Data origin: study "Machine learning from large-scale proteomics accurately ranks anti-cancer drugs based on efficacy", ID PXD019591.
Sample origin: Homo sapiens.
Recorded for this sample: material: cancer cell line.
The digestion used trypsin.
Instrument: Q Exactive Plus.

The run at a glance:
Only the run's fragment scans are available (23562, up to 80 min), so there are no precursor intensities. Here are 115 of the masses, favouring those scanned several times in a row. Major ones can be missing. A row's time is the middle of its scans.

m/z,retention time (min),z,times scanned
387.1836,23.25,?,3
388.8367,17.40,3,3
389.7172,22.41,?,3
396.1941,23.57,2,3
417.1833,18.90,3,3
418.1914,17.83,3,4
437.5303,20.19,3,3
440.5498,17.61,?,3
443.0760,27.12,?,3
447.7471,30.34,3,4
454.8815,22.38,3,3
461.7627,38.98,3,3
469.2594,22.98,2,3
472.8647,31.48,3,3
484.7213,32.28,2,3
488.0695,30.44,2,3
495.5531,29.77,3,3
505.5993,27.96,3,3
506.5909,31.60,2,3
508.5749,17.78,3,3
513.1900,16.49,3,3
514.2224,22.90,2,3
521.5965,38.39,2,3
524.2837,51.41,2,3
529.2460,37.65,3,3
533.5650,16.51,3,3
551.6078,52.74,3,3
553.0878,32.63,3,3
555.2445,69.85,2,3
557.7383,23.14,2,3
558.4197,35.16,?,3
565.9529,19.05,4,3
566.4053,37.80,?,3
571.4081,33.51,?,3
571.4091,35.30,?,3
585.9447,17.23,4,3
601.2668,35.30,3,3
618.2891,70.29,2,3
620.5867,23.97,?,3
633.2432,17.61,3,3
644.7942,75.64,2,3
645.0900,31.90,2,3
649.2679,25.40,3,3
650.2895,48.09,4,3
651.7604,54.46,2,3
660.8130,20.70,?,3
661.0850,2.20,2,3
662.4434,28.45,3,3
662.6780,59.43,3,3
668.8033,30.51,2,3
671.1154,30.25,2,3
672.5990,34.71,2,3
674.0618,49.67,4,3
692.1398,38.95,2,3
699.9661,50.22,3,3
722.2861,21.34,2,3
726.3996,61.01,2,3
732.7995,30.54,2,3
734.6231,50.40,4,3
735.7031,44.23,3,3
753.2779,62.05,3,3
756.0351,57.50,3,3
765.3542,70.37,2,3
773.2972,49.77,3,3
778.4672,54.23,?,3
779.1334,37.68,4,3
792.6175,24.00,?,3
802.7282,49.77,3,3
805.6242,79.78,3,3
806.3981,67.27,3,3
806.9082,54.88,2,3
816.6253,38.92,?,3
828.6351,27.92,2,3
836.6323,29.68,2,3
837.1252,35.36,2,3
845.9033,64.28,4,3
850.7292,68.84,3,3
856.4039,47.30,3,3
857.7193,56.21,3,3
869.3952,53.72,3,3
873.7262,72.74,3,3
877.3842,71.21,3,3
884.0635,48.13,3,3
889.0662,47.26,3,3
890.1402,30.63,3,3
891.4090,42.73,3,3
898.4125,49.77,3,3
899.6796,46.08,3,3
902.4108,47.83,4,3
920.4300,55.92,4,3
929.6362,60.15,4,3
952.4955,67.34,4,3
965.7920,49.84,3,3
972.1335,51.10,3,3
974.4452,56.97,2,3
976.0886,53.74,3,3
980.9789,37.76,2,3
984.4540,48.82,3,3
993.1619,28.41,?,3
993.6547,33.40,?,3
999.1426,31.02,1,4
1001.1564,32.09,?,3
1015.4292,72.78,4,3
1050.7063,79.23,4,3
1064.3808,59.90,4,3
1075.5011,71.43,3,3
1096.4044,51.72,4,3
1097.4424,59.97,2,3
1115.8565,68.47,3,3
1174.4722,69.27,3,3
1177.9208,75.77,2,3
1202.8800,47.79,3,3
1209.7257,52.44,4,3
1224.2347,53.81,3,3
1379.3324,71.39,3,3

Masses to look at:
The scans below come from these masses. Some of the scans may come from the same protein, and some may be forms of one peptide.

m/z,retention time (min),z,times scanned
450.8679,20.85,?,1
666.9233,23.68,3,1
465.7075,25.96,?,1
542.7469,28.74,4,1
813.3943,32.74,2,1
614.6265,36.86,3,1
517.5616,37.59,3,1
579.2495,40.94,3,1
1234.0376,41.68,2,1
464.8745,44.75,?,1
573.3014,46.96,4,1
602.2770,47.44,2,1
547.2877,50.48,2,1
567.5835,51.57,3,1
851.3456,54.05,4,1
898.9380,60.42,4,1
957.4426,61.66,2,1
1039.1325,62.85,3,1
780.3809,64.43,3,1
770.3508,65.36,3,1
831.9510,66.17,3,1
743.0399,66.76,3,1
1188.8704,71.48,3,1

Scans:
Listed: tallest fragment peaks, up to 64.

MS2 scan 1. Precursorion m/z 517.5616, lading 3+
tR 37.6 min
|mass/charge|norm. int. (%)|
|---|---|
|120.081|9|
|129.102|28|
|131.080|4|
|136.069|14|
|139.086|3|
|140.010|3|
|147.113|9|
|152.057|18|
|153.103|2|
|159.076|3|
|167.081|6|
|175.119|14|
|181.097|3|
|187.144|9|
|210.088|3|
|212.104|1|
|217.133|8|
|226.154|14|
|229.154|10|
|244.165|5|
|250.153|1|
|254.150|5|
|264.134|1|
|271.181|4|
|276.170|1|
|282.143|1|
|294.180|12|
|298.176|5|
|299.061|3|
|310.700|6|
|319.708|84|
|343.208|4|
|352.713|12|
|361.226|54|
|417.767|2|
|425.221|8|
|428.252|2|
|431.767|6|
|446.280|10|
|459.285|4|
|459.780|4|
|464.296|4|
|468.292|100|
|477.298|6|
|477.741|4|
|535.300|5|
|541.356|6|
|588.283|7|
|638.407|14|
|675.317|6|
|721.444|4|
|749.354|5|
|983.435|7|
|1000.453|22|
Assignments: y1 +K (147.11), y2 +F (294.18), y3 +M (425.22), y4 +Y (588.28), y5 +S (675.32), y8 +PNN (1000.45), b2 +AS (159.08), y1-H2O (129.10), y2-H2O (276.17), y8-NH3 (983.44), a2 (131.08), imm F (120.08)
Proposed peptide: ASS[Phospho]PKPNNSYMFK 85%
From: Glucocorticoid-induced transcript 1 protein (GLCCI1, Q86VQ1)

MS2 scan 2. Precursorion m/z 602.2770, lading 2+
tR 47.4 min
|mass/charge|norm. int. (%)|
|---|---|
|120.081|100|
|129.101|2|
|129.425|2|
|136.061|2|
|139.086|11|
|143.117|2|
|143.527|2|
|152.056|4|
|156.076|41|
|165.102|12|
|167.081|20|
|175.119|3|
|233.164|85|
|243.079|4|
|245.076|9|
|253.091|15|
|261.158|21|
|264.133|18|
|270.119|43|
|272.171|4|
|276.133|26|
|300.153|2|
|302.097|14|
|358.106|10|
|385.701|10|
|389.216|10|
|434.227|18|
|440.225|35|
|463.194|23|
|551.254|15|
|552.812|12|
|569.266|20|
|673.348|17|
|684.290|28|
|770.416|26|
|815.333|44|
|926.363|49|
Assignments: y1 +H (156.08), y2 +N (270.12), y4 +GL (440.23), y5 +E (569.27), y6 +D (684.29), y7 +M (815.33), b2 +IF (261.16), b3 +Q (389.22), y2-NH3 (253.09), y5-H2O (551.25), y5-H2O++ (276.13), y8-NH3 (926.36), y8-H2O++ (463.19), a2 (233.16), internal-DE (245.08), internal-EGL (300.15), internal-DEG (302.10), imm F (120.08)
Proposed peptide: IFQMDEGLNH 99%
From: Ubiquitin carboxyl-terminal hydrolase 4 (USP4, Q13107)

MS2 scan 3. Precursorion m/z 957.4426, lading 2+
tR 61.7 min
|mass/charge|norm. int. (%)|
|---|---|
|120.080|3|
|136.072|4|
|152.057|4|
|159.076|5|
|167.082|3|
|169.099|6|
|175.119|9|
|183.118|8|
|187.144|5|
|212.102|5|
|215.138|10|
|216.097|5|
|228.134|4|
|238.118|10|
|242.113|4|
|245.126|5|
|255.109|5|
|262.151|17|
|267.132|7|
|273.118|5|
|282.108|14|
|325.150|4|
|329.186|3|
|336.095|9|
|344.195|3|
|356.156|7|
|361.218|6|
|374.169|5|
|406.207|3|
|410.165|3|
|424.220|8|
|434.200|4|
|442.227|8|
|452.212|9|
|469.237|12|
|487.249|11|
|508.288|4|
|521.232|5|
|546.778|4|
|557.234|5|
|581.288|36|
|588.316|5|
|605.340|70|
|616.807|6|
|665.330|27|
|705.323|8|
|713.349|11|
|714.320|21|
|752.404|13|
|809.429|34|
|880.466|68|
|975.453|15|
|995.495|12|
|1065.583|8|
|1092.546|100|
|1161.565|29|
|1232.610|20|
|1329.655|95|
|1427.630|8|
Assignments: y1 +R (175.12), y2 +S (262.15), y3 +V (361.22), y4 +F (508.29), y5 +P (605.34), y6 +F (752.40), y7 +G (809.43), y8 +A (880.47), y9 +D (995.50), y10 +P (1092.55), y10++ (546.78), y13 +PAS[Phospho] (1427.63), y13++ (714.32), b2 +LT (215.14), b5 +GTN (487.25), y2-NH3 (245.13), y3-NH3 (344.20), y5-NH3 (588.32), y11-H3PO4 (1161.57), y11-H3PO4++ (581.29), y12-H3PO4 (1232.61), y12-H3PO4++ (616.81), y13-H3PO4 (1329.66), y13-H3PO4++ (665.33), b5-H2O (469.24), a2 (187.14), internal-TG (159.08), internal-PA (169.10), internal-NP (212.10), internal-TN (216.10), internal-GTN-H2O (255.11), internal-GTN (273.12), internal-PAS[Phospho] (336.10), internal-TGTN (374.17), imm F (120.08)
Proposed peptide: LTGTNPAS[Phospho]PDAGFPFVSR 99%
From: MAX gene-associated protein (MGA, Q8IWI9)

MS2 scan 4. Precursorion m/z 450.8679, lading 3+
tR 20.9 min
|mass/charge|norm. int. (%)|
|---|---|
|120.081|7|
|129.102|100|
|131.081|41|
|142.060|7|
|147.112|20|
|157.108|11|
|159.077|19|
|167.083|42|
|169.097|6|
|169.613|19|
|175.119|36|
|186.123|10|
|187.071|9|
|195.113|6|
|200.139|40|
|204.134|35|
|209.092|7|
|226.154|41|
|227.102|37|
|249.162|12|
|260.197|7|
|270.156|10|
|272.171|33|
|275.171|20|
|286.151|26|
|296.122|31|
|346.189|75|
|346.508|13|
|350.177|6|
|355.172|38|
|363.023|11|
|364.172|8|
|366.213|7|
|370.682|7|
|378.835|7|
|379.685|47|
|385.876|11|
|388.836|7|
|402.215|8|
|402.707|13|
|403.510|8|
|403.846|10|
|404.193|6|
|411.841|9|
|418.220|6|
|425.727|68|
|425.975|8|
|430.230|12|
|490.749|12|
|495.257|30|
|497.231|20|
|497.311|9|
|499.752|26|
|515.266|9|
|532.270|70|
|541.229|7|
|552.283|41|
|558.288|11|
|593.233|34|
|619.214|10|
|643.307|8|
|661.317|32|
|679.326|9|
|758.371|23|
Assignments: y1 +K (147.11), y2 +G (204.13), y3 +A (275.17), y6 +GEA (532.27), y7 +E (661.32), y8 +P (758.37), y8++ (379.69), b2 +KA (200.14), b5 +S[Phospho]PE (593.23), y1-H2O (129.10), y2-H2O (186.12), y7-H2O (643.31), y8-H2O++ (370.68), b4-H3PO4 (366.21), b5-H3PO4 (495.26)
Proposed peptide: KAS[Phospho]PEPEGEAAGK 99%
From: Interferon regulatory factor 2-binding protein 1 (IRF2BP1, Q8IU81)

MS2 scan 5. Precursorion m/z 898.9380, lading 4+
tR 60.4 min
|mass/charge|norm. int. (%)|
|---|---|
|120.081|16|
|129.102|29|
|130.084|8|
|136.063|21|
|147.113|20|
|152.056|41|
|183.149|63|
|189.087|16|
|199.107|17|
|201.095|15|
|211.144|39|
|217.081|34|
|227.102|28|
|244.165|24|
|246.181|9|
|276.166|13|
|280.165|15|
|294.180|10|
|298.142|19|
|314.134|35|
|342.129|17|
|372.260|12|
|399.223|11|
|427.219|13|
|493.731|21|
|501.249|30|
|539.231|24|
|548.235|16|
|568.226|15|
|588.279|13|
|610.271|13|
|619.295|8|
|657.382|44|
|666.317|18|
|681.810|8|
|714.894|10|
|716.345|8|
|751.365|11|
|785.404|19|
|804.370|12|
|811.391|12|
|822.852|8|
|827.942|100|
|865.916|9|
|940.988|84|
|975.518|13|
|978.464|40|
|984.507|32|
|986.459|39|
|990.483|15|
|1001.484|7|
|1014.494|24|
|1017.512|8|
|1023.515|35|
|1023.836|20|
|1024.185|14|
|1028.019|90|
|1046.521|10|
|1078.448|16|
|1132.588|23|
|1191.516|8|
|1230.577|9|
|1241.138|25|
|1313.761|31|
Assignments: y1 +K (147.11), y2 +P (244.17), y3 +K (372.26), y9 (975.52), y12 +PIK (1313.76), y12++ (657.38), y13++ +D (714.89), y15++ +PE (827.94), y17++ +PE (940.99), y18++ +S (984.51), y19++ +S (1028.02), y22+++ +S[Phospho]PI (811.39), y27+++ (1023.84), b2 +SE (217.08), b3 +P (314.13), b4 +L (427.22), b9 (1014.49), y1-H2O (129.10), y1-NH3 (130.08), y23-H3PO4++ (1241.14), b11-H3PO4 (1230.58), a2 (189.09), a4 (399.22), internal-PL-CO (183.15), internal-PT (199.11), internal-PL (211.14), internal-EP (227.10), internal-PED (342.13), internal-PEPED (568.23), internal-PTFNQ (588.28), imm F (120.08)
Proposed peptide: SEPLPTFNQFS[Phospho]PISSPEPEDPIKDNGFGIKPK 98%
From: Zinc finger protein 592 (ZNF592, Q92610)

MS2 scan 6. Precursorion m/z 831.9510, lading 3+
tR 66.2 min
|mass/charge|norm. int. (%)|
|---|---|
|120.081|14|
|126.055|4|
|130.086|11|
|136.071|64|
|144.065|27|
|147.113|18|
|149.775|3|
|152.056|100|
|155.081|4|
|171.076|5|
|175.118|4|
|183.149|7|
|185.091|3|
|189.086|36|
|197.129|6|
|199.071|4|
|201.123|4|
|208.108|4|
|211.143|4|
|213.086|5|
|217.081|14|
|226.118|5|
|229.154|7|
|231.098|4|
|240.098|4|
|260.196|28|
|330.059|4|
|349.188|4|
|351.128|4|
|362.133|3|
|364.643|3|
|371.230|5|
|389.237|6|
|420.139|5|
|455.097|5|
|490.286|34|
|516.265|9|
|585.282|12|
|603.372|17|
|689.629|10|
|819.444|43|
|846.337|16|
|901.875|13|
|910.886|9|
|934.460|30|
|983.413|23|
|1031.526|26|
Assignments: y1 +K (147.11), y2 +L (260.20), y3 +E (389.24), y4 +T (490.29), y5 +I (603.37), y7 +SE (819.44), y9 +PD (1031.53), y9++ (516.27), b2 +DT (217.08), y1-NH3 (130.09), y3-H2O (371.23), b2-H2O (199.07), b3-H2O (362.13), a2 (189.09), internal-PD-CO (185.09), internal-PD (213.09), internal-TE (231.10)
Proposed peptide: DTYS[Phospho]DRS[Phospho]GS[Phospho]SS[Phospho]PDSEITELK 20% / DTYS[Phospho]DRSGS[Phospho]S[Phospho]S[Phospho]PDSEITELK 15% / DTYSDRS[Phospho]GS[Phospho]S[Phospho]S[Phospho]PDSEITELK 15% / DTYS[Phospho]DRS[Phospho]GSS[Phospho]S[Phospho]PDSEITELK 15%
From: CTP synthase 1 (CTPS1, P17812), if the peptide is right

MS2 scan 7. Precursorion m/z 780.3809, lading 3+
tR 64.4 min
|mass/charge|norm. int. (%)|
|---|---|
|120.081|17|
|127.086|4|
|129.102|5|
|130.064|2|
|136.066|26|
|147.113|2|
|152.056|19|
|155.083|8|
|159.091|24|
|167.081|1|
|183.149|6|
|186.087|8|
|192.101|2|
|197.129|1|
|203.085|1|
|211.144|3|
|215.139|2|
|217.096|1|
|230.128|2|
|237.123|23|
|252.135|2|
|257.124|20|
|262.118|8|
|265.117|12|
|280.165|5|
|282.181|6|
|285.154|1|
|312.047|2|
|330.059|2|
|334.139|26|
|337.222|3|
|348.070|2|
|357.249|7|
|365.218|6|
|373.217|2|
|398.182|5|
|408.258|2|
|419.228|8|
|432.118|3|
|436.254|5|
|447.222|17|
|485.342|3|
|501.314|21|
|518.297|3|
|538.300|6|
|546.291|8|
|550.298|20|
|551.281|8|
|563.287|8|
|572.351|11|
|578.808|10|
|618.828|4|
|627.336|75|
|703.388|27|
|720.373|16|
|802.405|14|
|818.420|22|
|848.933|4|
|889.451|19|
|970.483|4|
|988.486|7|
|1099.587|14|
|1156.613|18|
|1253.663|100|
Assignments: y1 +K (147.11), y4 +PTR (501.31), y5 +A (572.35), y6 +M (703.39), y7 +D (818.42), y8 +A (889.45), y10 +PL (1099.59), y10++ (550.30), y11 +G (1156.61), y11++ (578.81), y12 +P (1253.66), y12++ (627.34), y13++ +W (720.37), b2 +TY (265.12), b3 +S[Phospho] (432.12), y1-H2O (129.10), y12-NH3++ (618.83), b3-H3PO4 (334.14), b4-H3PO4 (447.22), b5-H3PO4 (546.29), b8-H3PO4 (802.41), b9-H3PO4 (988.49), a2 (237.12), internal-PG-CO (127.09), internal-PG (155.08), internal-PL-CO (183.15), internal-GQ (186.09), internal-MA (203.09), internal-PL (211.14), internal-PGP (252.14), internal-GQA (257.12), internal-PLA (282.18), internal-VGQ (285.15), internal-PGPL (365.22), internal-PGPLA (436.25), internal-PGPLAD (551.28), imm W (159.09)
Proposed peptide: TYS[Phospho]LVGQAWPGPLADMAPTRK 95%
From: Linker for activation of T-cells family member 2 (LAT2, Q9GZY6)

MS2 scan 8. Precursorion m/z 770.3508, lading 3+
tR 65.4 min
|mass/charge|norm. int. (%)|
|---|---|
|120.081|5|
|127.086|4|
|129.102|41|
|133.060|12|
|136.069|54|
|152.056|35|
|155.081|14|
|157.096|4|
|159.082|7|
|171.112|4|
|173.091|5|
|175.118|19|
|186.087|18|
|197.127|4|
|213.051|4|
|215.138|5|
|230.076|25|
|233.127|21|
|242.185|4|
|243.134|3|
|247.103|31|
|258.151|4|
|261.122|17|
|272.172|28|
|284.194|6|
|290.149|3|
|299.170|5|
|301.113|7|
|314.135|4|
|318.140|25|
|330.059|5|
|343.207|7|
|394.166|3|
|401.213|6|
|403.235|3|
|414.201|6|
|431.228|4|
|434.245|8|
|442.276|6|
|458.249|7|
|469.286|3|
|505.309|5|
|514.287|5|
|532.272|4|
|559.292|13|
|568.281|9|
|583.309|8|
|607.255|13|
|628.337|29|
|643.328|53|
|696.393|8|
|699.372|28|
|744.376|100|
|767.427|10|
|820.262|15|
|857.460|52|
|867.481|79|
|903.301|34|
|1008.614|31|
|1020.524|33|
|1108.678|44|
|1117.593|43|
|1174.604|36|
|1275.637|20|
Assignments: y1 +R (175.12), y2 +P (272.17), y3 +W (458.25), y5 +GQ (643.33), y6 +T (744.38), y7 +L (857.46), y8 +Y (1020.52), y9++ +P (559.29), y10 +G (1174.60), y11 +T (1275.64), b2 +RT (258.15), b6 (820.26), b5-H3PO4 (607.26), b7-H2O (903.30), internal-GP-CO (127.09), internal-GP (155.08), internal-GQ (186.09), internal-TI-H2O (197.13), internal-TI (215.14), internal-PY-CO (233.13), internal-PY (261.12), internal-GPYL (431.23), internal-PYLTG (532.27)
Proposed peptide: RTS[Phospho]S[Phospho]LDTITGPYLTGQWPR 80% / RT[Phospho]SS[Phospho]LDTITGPYLTGQWPR 10% / RT[Phospho]S[Phospho]SLDTITGPYLTGQWPR 10%
From: Glucocorticoid-induced transcript 1 protein (GLCCI1, Q86VQ1)

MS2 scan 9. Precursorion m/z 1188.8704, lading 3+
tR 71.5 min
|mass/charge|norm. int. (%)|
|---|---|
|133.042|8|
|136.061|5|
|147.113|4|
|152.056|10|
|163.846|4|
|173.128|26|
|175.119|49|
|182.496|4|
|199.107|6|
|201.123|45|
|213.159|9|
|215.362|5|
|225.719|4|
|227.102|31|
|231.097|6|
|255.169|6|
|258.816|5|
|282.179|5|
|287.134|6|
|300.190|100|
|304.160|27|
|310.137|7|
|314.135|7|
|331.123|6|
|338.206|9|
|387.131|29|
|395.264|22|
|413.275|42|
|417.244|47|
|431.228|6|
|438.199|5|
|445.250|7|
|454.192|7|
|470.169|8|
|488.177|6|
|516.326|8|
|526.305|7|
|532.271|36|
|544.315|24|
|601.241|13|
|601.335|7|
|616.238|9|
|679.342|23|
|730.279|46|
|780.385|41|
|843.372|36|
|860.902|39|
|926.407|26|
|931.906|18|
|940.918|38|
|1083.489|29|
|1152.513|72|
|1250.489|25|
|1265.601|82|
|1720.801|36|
Assignments: y1 +R (175.12), y2 +E (304.16), y3 +L (417.24), y4 +D (532.27), y5 +F (679.34), y6 +T (780.39), y9 +SSE (1083.49), y10 +S[Phospho] (1250.49), b2 +SL (201.12), b3 +V (300.19), b4 +L (413.28), b5 +M (544.32), y2-NH3 (287.13), y10-H3PO4 (1152.51), y11-H3PO4 (1265.60), y15-H3PO4 (1720.80), y15-H3PO4++ (860.90), y16-H3PO4++ (940.92), b3-H2O (282.18), b4-H2O (395.26), b5-H2O (526.31), a2 (173.13), internal-PE-CO (199.11), internal-LV (213.16), internal-PE (227.10), internal-ET (231.10), internal-PES (314.14), internal-C[Carbamidomethyl]PE (387.13), internal-C[Carbamidomethyl]PET (488.18), internal-PESSAE (601.24), imm C(cam) (133.04)
Proposed peptide: SLVLMPESSAEEITVC[Carbamidomethyl]PETQLS[Phospho]SSETFDLER 95%
From: BRCA1-A complex subunit RAP80 (UIMC1, Q96RL1)

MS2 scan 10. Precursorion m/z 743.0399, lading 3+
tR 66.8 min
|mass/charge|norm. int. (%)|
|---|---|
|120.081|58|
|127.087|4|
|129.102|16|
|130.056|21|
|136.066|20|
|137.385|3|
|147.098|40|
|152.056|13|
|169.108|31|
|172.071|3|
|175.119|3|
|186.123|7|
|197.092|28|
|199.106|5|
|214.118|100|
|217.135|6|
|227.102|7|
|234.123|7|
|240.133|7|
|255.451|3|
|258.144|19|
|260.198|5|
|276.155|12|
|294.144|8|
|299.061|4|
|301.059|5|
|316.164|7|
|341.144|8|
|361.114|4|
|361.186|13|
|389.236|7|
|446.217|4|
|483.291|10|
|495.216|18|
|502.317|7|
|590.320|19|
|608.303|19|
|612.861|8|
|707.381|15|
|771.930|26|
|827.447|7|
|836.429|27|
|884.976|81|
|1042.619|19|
Assignments: y2 +EK (276.16), y3 +L (389.24), y4 +L (502.32), y9 (1042.62), b2 +VN (214.12), b3 +F (361.19), y1-H2O (129.10), y2-H2O (258.14), y11-H3PO4++ (612.86), y14-H3PO4++ (771.93), y16-H3PO4++ (884.98), b2-NH3 (197.09), a2 (186.12), internal-NG (172.07), internal-PE-CO (199.11), internal-PE (227.10), internal-PEN (341.14), imm F (120.08)
Proposed peptide: VNFPENGFLS[Phospho]PDKLSLLEK 90%
From: DnaJ homolog subfamily A member 1 (DNAJA1, P31689)

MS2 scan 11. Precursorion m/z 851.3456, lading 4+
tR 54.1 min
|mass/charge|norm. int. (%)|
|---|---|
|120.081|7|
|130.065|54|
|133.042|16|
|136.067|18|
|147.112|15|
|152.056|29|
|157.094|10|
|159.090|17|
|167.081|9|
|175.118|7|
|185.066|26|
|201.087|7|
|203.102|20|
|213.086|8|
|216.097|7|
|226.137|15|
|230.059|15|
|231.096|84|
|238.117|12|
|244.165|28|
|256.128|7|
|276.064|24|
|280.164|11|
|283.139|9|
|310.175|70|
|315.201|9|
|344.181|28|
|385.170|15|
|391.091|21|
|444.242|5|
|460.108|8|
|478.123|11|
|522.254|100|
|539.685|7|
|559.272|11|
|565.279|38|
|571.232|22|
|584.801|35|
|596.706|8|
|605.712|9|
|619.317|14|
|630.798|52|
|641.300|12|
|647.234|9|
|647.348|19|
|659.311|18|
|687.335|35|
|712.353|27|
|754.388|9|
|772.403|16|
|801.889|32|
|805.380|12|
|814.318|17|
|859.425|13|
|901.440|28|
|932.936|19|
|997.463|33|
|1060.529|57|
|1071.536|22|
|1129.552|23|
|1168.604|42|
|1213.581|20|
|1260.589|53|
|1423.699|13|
Assignments: y1 +K (147.11), y2 +Y (310.18), y4 +PD (522.25), y5 +H (659.31), y6 +L (772.40), y7 +E (901.44), y9 +GL (1071.54), y10 +P (1168.60), y10++ (584.80), b2 +C[Carbamidomethyl]D (276.06), b3 +D (391.09), b4 +S (478.12), b10++ (605.71), y5-H2O (641.30), y6-H2O (754.39), y11-H3PO4++ (619.32), y12-H3PO4 (1423.70), y12-H3PO4++ (712.35), y14-H3PO4++ (805.38), y18-H3PO4++ (997.46), b4-H2O (460.11), b7-H3PO4 (814.32), b9-H2O++ (539.69), b10-H2O++ (596.71), b11-H2O++ (647.23), a1 (133.04), internal-AE (201.09), internal-PD (213.09), internal-NT (216.10), internal-PSA-H2O (238.12), internal-PSA (256.13), internal-PSAE (385.17), internal-PSAEAD (571.23), internal-PGLELH (647.35), imm W (159.09)
Proposed peptide: C[Carbamidomethyl]DDSPRT[Phospho]PSNTPSAEADWS[Phospho]PGLELHPDYK 65% / C[Carbamidomethyl]DDS[Phospho]PRTPSNTPSAEADWS[Phospho]PGLELHPDYK 20% / C[Carbamidomethyl]DDSPRTPS[Phospho]NTPSAEADWS[Phospho]PGLELHPDYK 5% / C[Carbamidomethyl]DDSPRTPSNT[Phospho]PSAEADWS[Phospho]PGLELHPDYK 5%
From: Deoxynucleoside triphosphate triphosphohydrolase SAMHD1 (SAMHD1, Q9Y3Z3)

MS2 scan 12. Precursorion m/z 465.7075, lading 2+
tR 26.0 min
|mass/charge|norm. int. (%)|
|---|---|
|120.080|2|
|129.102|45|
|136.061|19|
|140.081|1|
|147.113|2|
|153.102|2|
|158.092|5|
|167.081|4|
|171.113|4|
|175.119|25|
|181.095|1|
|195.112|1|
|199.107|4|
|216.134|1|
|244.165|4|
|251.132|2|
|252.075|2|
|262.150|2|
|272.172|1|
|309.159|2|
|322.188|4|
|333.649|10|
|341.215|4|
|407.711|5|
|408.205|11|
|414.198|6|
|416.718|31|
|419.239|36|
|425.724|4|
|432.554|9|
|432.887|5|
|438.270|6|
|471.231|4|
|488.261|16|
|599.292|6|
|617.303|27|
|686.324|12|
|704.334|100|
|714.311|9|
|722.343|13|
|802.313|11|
Assignments: y1 +R (175.12), y2 +F (322.19), y3 +P (419.24), y6 +SES[Phospho] (802.31), b2 +KS (216.13), y1-NH3 (158.09), y4-H3PO4 (488.26), y5-H3PO4 (617.30), y5-H3PO4++ (309.16), y6-H3PO4 (704.33), b2-NH3 (199.11), b4-H3PO4 (414.20), p-H3PO4++ (416.72), imm F (120.08)
Proposed peptide: KSES[Phospho]PFR 99%
From: Histone-lysine N-methyltransferase SETD2 (SETD2, Q9BYW2)

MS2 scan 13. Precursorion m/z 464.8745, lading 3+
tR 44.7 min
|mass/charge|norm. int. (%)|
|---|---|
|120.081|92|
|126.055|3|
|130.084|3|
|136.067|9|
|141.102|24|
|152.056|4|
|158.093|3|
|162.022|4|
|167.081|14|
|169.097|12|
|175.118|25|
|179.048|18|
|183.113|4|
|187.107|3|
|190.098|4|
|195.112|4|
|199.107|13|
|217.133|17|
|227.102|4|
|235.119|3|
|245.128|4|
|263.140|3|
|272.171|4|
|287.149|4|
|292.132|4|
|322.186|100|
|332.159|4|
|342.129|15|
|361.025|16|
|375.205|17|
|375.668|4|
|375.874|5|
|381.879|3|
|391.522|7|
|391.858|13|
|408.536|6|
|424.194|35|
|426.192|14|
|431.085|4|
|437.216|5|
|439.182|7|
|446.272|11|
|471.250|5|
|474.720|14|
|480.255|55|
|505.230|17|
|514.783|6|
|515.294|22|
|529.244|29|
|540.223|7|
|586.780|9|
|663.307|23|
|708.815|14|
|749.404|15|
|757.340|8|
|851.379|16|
Assignments: y1 +R (175.12), y4 +ASL (446.27), y6++ +HS[Phospho] (375.67), y7++ +P (424.19), b2 +AP (169.10), y1-NH3 (158.09), y5-H3PO4 (515.29), y7-H3PO4 (749.40), y7-H3PO4++ (375.21), a2 (141.10)
Proposed peptide: APPS[Phospho]LPHS[Phospho]ASLR 95%
From: Isoform 2 of Ras GTPase-activating protein nGAP (RASAL2, Q9UJF2-2) (or a close relative)

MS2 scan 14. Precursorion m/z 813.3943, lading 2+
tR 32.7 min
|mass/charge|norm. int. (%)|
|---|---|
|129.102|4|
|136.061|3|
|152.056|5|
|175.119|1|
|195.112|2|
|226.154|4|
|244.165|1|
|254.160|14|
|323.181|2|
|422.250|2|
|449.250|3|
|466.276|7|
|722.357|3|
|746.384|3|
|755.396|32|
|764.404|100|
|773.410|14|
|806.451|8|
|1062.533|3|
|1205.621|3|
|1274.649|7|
Assignments: y1 +R (175.12), y4 +PPP (466.28), y8 (806.45), y12 (1205.62), b2 +RP (254.16), y4-NH3 (449.25), y13-H3PO4 (1274.65), b3-H3PO4 (323.18), b4-H3PO4 (422.25), b7-H3PO4 (722.36), b11-H3PO4 (1062.53), p-H3PO4++ (764.40), internal-PP (195.11)
Proposed peptide: RPS[Phospho]VNGEPGSVPPPR 90%
From: EH domain-binding protein 1-like protein 1 (EHBP1L1, Q8N3D4)

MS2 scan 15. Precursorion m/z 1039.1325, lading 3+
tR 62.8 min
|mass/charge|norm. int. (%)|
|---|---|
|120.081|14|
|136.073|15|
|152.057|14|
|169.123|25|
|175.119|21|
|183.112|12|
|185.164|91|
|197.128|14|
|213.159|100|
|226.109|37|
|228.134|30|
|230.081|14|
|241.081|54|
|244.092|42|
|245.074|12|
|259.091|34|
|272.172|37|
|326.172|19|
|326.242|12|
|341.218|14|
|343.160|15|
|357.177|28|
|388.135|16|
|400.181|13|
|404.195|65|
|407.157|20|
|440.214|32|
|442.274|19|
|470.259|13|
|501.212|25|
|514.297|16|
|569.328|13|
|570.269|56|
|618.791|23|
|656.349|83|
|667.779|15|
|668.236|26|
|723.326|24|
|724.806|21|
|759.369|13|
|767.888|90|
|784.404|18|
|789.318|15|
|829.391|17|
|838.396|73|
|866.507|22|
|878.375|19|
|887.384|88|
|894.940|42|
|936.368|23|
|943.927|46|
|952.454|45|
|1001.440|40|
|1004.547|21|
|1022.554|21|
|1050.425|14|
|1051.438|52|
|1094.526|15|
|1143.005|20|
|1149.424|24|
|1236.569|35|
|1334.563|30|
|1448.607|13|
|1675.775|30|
Assignments: y3 +PC[Carbamidomethyl]K (404.20), y16++ (936.37), y18++ +DL (1050.43), b2 +VL (213.16), b3 +L (326.24), b5 +NE (569.33), y5-H3PO4 (570.27), y9-H3PO4 (1051.44), y12-H3PO4 (1334.56), y12-H3PO4++ (667.78), y13-H3PO4 (1448.61), y13-H3PO4++ (724.81), y14-H3PO4++ (789.32), y16-H3PO4++ (887.38), y17-H3PO4++ (943.93), y18-H3PO4++ (1001.44), a2 (185.16), internal-ADG (244.09), internal-DLP (326.17), internal-LLN (341.22), internal-VEN (343.16), internal-LNE (357.18), internal-NGID (400.18), internal-NEY (407.16), internal-PVEN (440.21), internal-LLNE (470.26), imm Y (136.07)
Proposed peptide: VLLNEYNGIDLPVENPADGTRS[Phospho]PS[Phospho]PC[Carbamidomethyl]K 85% / VLLNEYNGIDLPVENPADGT[Phospho]RSPS[Phospho]PC[Carbamidomethyl]K 5%
From: PR domain zinc finger protein 2 (PRDM2, Q13029)

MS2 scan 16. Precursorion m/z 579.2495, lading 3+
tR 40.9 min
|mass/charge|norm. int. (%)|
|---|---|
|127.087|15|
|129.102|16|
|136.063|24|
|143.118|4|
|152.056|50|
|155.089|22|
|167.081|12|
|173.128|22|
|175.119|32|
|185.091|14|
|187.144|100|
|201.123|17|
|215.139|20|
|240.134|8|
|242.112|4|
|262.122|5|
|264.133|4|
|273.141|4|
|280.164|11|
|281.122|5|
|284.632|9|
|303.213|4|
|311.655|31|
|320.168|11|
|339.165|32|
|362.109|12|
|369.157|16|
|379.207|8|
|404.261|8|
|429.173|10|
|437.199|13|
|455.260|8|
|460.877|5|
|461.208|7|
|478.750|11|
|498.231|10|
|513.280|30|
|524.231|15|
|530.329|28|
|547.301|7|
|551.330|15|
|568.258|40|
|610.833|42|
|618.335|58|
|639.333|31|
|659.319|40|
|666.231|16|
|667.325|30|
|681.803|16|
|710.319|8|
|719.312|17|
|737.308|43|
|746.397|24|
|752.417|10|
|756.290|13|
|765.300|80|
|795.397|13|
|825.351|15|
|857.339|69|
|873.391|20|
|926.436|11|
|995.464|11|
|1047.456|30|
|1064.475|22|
Assignments: y1 +R (175.12), y2 +K (303.21), y3 +T (404.26), y4 +F (551.33), y6 +ED (795.40), y7 +M (926.44), b2 +LS (201.12), y8-H3PO4 (995.46), y8-H3PO4++ (498.23), b3-H2O (240.13), a2 (173.13)
Proposed peptide: LSGPSNSS[Phospho]MEDFTKR 85%
From: Isoform 2 of Ras GTPase-activating protein nGAP (RASAL2, Q9UJF2-2) (or a close relative)

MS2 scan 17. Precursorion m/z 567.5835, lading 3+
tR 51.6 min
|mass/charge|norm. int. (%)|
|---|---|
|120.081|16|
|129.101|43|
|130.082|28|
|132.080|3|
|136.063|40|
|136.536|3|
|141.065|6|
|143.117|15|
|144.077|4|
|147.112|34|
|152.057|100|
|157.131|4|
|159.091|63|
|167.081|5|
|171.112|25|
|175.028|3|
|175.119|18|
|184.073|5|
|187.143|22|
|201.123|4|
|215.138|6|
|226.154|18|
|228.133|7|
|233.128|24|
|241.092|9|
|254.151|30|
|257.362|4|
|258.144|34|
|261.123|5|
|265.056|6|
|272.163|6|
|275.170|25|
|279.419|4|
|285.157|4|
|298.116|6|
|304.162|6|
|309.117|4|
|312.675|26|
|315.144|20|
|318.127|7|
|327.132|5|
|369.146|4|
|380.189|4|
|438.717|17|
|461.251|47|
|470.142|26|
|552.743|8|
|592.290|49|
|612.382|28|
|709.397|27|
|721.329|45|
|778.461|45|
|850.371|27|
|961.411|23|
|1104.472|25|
Assignments: y1 +K (147.11), y2 +Q (275.17), y3 +W (461.25), y4 +M (592.29), y5 +E (721.33), y6 +E (850.37), b2 +LG (171.11), b3 +T (272.16), y1-H2O (129.10), y2-NH3 (258.14), y7-NH3 (961.41), y9-H3PO4 (1104.47), y9-H3PO4++ (552.74), b3-H2O (254.15), a2 (143.12), internal-TL-CO (187.14), internal-TL (215.14), internal-LN (228.13), internal-LNG (285.16), internal-WQ (315.14), internal-MW (318.13), imm W (159.09)
Proposed peptide: LGTLNGS[Phospho]QEEMWQK 98%
From: Ninein (NIN, Q8N4C6)

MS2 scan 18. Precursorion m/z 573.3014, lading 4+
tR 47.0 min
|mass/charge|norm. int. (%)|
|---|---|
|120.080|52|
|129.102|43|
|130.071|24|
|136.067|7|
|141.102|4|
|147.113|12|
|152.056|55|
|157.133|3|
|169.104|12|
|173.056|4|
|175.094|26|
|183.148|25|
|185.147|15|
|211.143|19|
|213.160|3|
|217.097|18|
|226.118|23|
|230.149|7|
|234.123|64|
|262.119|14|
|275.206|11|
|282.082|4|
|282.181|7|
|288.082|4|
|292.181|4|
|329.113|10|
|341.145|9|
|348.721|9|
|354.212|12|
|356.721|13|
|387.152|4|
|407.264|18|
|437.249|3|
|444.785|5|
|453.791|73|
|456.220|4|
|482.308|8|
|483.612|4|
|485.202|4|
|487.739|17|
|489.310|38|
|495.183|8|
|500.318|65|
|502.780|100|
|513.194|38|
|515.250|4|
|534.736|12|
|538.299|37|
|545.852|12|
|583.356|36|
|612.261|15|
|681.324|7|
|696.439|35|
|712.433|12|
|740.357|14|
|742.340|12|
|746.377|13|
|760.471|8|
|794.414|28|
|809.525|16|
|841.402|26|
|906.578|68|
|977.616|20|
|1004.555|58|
Assignments: y1 +K (147.11), y2 +K (275.21), y4 +PQ (500.32), y5 +T[Phospho] (681.32), y6 +I (794.41), y8 +PL (1004.56), y8++ (502.78), y9++ +A (538.30), b2 +NF (262.12), y1-H2O (129.10), y4-H2O (482.31), y5-H3PO4 (583.36), y5-H3PO4++ (292.18), y6-H3PO4 (696.44), y6-H3PO4++ (348.72), y7-H3PO4 (809.53), y8-H3PO4 (906.58), y8-H3PO4++ (453.79), y9-H3PO4 (977.62), y9-H3PO4++ (489.31), y10-H3PO4++ (545.85), a2 (234.12), internal-DG (173.06), internal-PL-CO (183.15), internal-PL (211.14), internal-VI (213.16), internal-PQ (226.12), internal-TK (230.15), internal-IAP (282.18), internal-DGD (288.08), internal-PQD (341.15), internal-KPQ (354.21), internal-DGDV (387.15), internal-PQDGD (513.19), internal-PQDGDV (612.26), imm F (120.08)
Proposed peptide: NFTKPQDGDVIAPLIT[Phospho]PQKK 99%
From: Deoxynucleoside triphosphate triphosphohydrolase SAMHD1 (SAMHD1, Q9Y3Z3)

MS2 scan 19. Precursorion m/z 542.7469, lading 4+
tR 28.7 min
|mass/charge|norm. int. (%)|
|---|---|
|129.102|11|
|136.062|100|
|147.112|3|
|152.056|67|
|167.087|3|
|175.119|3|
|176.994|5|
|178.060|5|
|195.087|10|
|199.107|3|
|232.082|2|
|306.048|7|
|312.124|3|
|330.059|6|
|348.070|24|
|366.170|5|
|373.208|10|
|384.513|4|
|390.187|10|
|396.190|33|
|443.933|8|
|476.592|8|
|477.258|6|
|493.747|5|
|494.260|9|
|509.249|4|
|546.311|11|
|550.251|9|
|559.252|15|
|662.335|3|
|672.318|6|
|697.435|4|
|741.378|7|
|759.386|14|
Assignments: y1 +K (147.11), y3 +PE (373.21), y6 +TST (662.34), y7 +P (759.39), b2 +GH (195.09), y1-H2O (129.10), y7-H2O (741.38), b6-H2O++ (312.12), b11-H3PO4++ (559.25)
Proposed peptide: GHTDTEGRPPS[Phospho]PPPTSTPEK 65% / GHTDT[Phospho]EGRPPSPPPTSTPEK 15% / GHT[Phospho]DTEGRPPSPPPTSTPEK 10%
From: Heat shock factor protein 1 (HSF1, Q00613)

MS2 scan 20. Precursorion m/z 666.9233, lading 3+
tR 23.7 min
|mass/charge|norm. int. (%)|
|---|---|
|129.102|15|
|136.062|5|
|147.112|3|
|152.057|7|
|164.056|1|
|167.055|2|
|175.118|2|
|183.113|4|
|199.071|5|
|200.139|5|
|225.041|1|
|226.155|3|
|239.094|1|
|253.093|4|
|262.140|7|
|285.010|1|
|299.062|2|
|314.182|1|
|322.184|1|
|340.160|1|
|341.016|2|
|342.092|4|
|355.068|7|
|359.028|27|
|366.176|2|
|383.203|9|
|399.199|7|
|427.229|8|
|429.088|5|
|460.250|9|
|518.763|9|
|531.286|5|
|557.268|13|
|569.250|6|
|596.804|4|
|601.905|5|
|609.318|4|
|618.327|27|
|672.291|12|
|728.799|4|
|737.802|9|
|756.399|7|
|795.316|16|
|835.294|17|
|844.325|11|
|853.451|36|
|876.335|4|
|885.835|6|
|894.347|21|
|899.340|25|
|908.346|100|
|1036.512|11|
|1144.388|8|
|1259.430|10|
Assignments: none
Proposed peptide: unassigned

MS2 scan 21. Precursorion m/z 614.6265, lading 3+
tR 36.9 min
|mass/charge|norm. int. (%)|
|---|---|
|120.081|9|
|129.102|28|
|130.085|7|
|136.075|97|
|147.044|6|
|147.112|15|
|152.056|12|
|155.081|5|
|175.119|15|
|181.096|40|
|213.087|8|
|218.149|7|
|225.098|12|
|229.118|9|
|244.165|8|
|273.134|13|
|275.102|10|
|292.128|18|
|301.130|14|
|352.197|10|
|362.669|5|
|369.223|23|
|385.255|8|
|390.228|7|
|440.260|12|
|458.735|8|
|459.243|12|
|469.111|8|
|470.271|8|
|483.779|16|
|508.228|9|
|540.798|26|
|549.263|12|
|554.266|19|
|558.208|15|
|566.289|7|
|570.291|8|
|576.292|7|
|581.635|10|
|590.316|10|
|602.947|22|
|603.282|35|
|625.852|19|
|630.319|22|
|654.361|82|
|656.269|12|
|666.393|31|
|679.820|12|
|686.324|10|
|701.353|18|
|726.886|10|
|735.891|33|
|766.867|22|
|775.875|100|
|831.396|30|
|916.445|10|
Assignments: y1 +R (175.12), y3 +PP (369.22), y4 +T (470.27), y6 +PV (666.39), y8++ +GR (440.26), y9++ +S (483.78), y10++ +N (540.80), y12++ +GL (625.85), y13++ +G (654.36), y14++ +Y[Phospho] (775.88), b2 +YQ (292.13), y3-NH3 (352.20), y14-H2O++ (766.87), y15-NH3++ (831.40), b2-NH3 (275.10), imm Y (136.08)
Proposed peptide: YQY[Phospho]GGLNSGRPVTPPR 99%
From: Serine/threonine-protein phosphatase PP1-beta catalytic subunit (PPP1CB, P62140)

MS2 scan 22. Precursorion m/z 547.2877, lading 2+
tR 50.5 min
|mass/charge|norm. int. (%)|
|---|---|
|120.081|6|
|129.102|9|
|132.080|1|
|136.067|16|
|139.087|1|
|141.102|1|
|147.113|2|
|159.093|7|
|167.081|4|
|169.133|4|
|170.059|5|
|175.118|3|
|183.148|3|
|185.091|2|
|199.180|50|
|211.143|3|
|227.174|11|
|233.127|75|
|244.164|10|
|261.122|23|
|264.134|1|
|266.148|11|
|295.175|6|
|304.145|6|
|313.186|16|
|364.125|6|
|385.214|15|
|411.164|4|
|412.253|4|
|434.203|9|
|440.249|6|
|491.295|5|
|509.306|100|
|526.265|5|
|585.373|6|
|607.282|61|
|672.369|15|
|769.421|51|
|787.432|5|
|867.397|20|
Assignments: y1 +K (147.11), y2 +P (244.16), y3 +S[Phospho] (411.16), y5 +PV (607.28), y5++ (304.15), y7 +PY (867.40), y7++ (434.20), b2 +IL (227.17), y1-H2O (129.10), y3-H3PO4 (313.19), y4-H3PO4 (412.25), y5-H3PO4 (509.31), y6-H3PO4 (672.37), y7-H3PO4 (769.42), y7-H3PO4++ (385.21), a2 (199.18), internal-LP-CO (183.15), internal-LP (211.14), internal-PY-CO (233.13), internal-PY (261.12), internal-PVS[Phospho] (364.13)
Proposed peptide: ILPYPVS[Phospho]PK 99%
From: MAX gene-associated protein (MGA, Q8IWI9)

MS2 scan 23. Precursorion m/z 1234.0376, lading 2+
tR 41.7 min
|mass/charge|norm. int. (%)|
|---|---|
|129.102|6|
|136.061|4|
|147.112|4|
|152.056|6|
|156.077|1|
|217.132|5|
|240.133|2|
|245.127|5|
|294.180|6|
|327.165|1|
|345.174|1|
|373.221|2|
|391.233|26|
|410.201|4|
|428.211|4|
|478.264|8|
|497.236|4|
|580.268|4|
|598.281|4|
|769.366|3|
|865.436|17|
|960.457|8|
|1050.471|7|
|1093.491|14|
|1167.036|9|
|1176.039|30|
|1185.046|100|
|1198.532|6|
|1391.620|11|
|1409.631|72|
Assignments: y1 +K (147.11), y2 +F (294.18), y3 +P (391.23), y4 +S (478.26), y8 (865.44), y11 +SMD (1198.53), y13 +PN (1409.63), y14++ +K (769.37), b4 (345.17), y1-H2O (129.10), y3-H2O (373.22), y10-H2O (1093.49), y13-H2O (1391.62), b4-H2O (327.17), b5-H2O (428.21), b10-H3PO4 (960.46), p-H3PO4++ (1185.05), internal-PF-CO (217.13), internal-PF (245.13)
Proposed peptide: SISGTS[Phospho]TSEKPNSMDTANTSPFK 25% / SISGTSTS[Phospho]EKPNSMDTANTSPFK 20% / SISGT[Phospho]STSEKPNSMDTANTSPFK 20% / SISGTST[Phospho]SEKPNSMDTANTSPFK 10%
From: Isoform 2 of Ras GTPase-activating protein nGAP (RASAL2, Q9UJF2-2) (or a close relative), if the peptide is right

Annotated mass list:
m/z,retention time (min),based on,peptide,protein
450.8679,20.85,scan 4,KAS[Phospho]PEPEGEAAGK,IRF2BP1
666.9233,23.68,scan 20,no label,-
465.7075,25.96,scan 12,KSES[Phospho]PFR,SETD2
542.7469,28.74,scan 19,GHTDTEGRPPS[Phospho]PPPTSTPEK (site uncertain),HSF1
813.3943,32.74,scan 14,RPS[Phospho]VNGEPGSVPPPR,EHBP1L1
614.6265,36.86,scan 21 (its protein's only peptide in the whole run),YQY[Phospho]GGLNSGRPVTPPR,PPP1CB (rests on one peptide)
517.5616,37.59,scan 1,ASS[Phospho]PKPNNSYMFK,GLCCI1
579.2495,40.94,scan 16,LSGPSNSS[Phospho]MEDFTKR,RASAL2 (or a close relative)
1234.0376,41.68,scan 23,SISGTS[Phospho]TSEKPNSMDTANTSPFK (only a guess),"RASAL2 (or a close relative), if the peptide is right"
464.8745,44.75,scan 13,APPS[Phospho]LPHS[Phospho]ASLR,RASAL2 (or a close relative)
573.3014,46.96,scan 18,NFTKPQDGDVIAPLIT[Phospho]PQKK,SAMHD1
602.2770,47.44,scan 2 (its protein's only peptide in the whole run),IFQMDEGLNH,USP4 (rests on one peptide)
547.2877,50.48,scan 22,ILPYPVS[Phospho]PK,MGA
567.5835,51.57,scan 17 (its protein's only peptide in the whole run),LGTLNGS[Phospho]QEEMWQK,NIN (rests on one peptide)
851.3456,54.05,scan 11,C[Carbamidomethyl]DDSPRT[Phospho]PSNTPSAEADWS[Phospho]PGLELHPDYK (site uncertain),SAMHD1
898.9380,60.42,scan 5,SEPLPTFNQFS[Phospho]PISSPEPEDPIKDNGFGIKPK,ZNF592
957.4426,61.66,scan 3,LTGTNPAS[Phospho]PDAGFPFVSR,MGA
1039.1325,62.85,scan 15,VLLNEYNGIDLPVENPADGTRS[Phospho]PS[Phospho]PC[Carbamidomethyl]K (site uncertain),PRDM2
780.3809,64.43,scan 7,TYS[Phospho]LVGQAWPGPLADMAPTRK,LAT2
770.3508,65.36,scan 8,RTS[Phospho]S[Phospho]LDTITGPYLTGQWPR (site uncertain),GLCCI1
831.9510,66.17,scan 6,DTYS[Phospho]DRS[Phospho]GS[Phospho]SS[Phospho]PDSEITELK (only a guess),"CTPS1, if the peptide is right"
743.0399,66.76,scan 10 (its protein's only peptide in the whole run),VNFPENGFLS[Phospho]PDKLSLLEK,DNAJA1 (rests on one peptide)
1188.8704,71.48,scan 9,SLVLMPESSAEEITVC[Carbamidomethyl]PETQLS[Phospho]SSETFDLER,UIMC1

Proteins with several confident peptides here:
- Scans 1 and 8: 2 peptides of Glucocorticoid-induced transcript 1 protein (GLCCI1, Q86VQ1). These scans cover residues 169-187 and 404-416 of its 547 residues.
- Scans 3 and 22: 2 peptides of MAX gene-associated protein (MGA, Q8IWI9). These scans cover residues 765-782 and 918-926 of its 3065 residues.
- Scans 11 and 18: 2 peptides of Deoxynucleoside triphosphate triphosphohydrolase SAMHD1 (SAMHD1, Q9Y3Z3). These scans cover residues 15-43 and 577-596 of its 626 residues.
- Scans 13 and 16: 2 peptides of Isoform 2 of Ras GTPase-activating protein nGAP (RASAL2, Q9UJF2-2). These scans cover residues 964-978 and 1025-1036 of its 1280 residues. Each could also come from a close relative. Scan 23 may belong here too.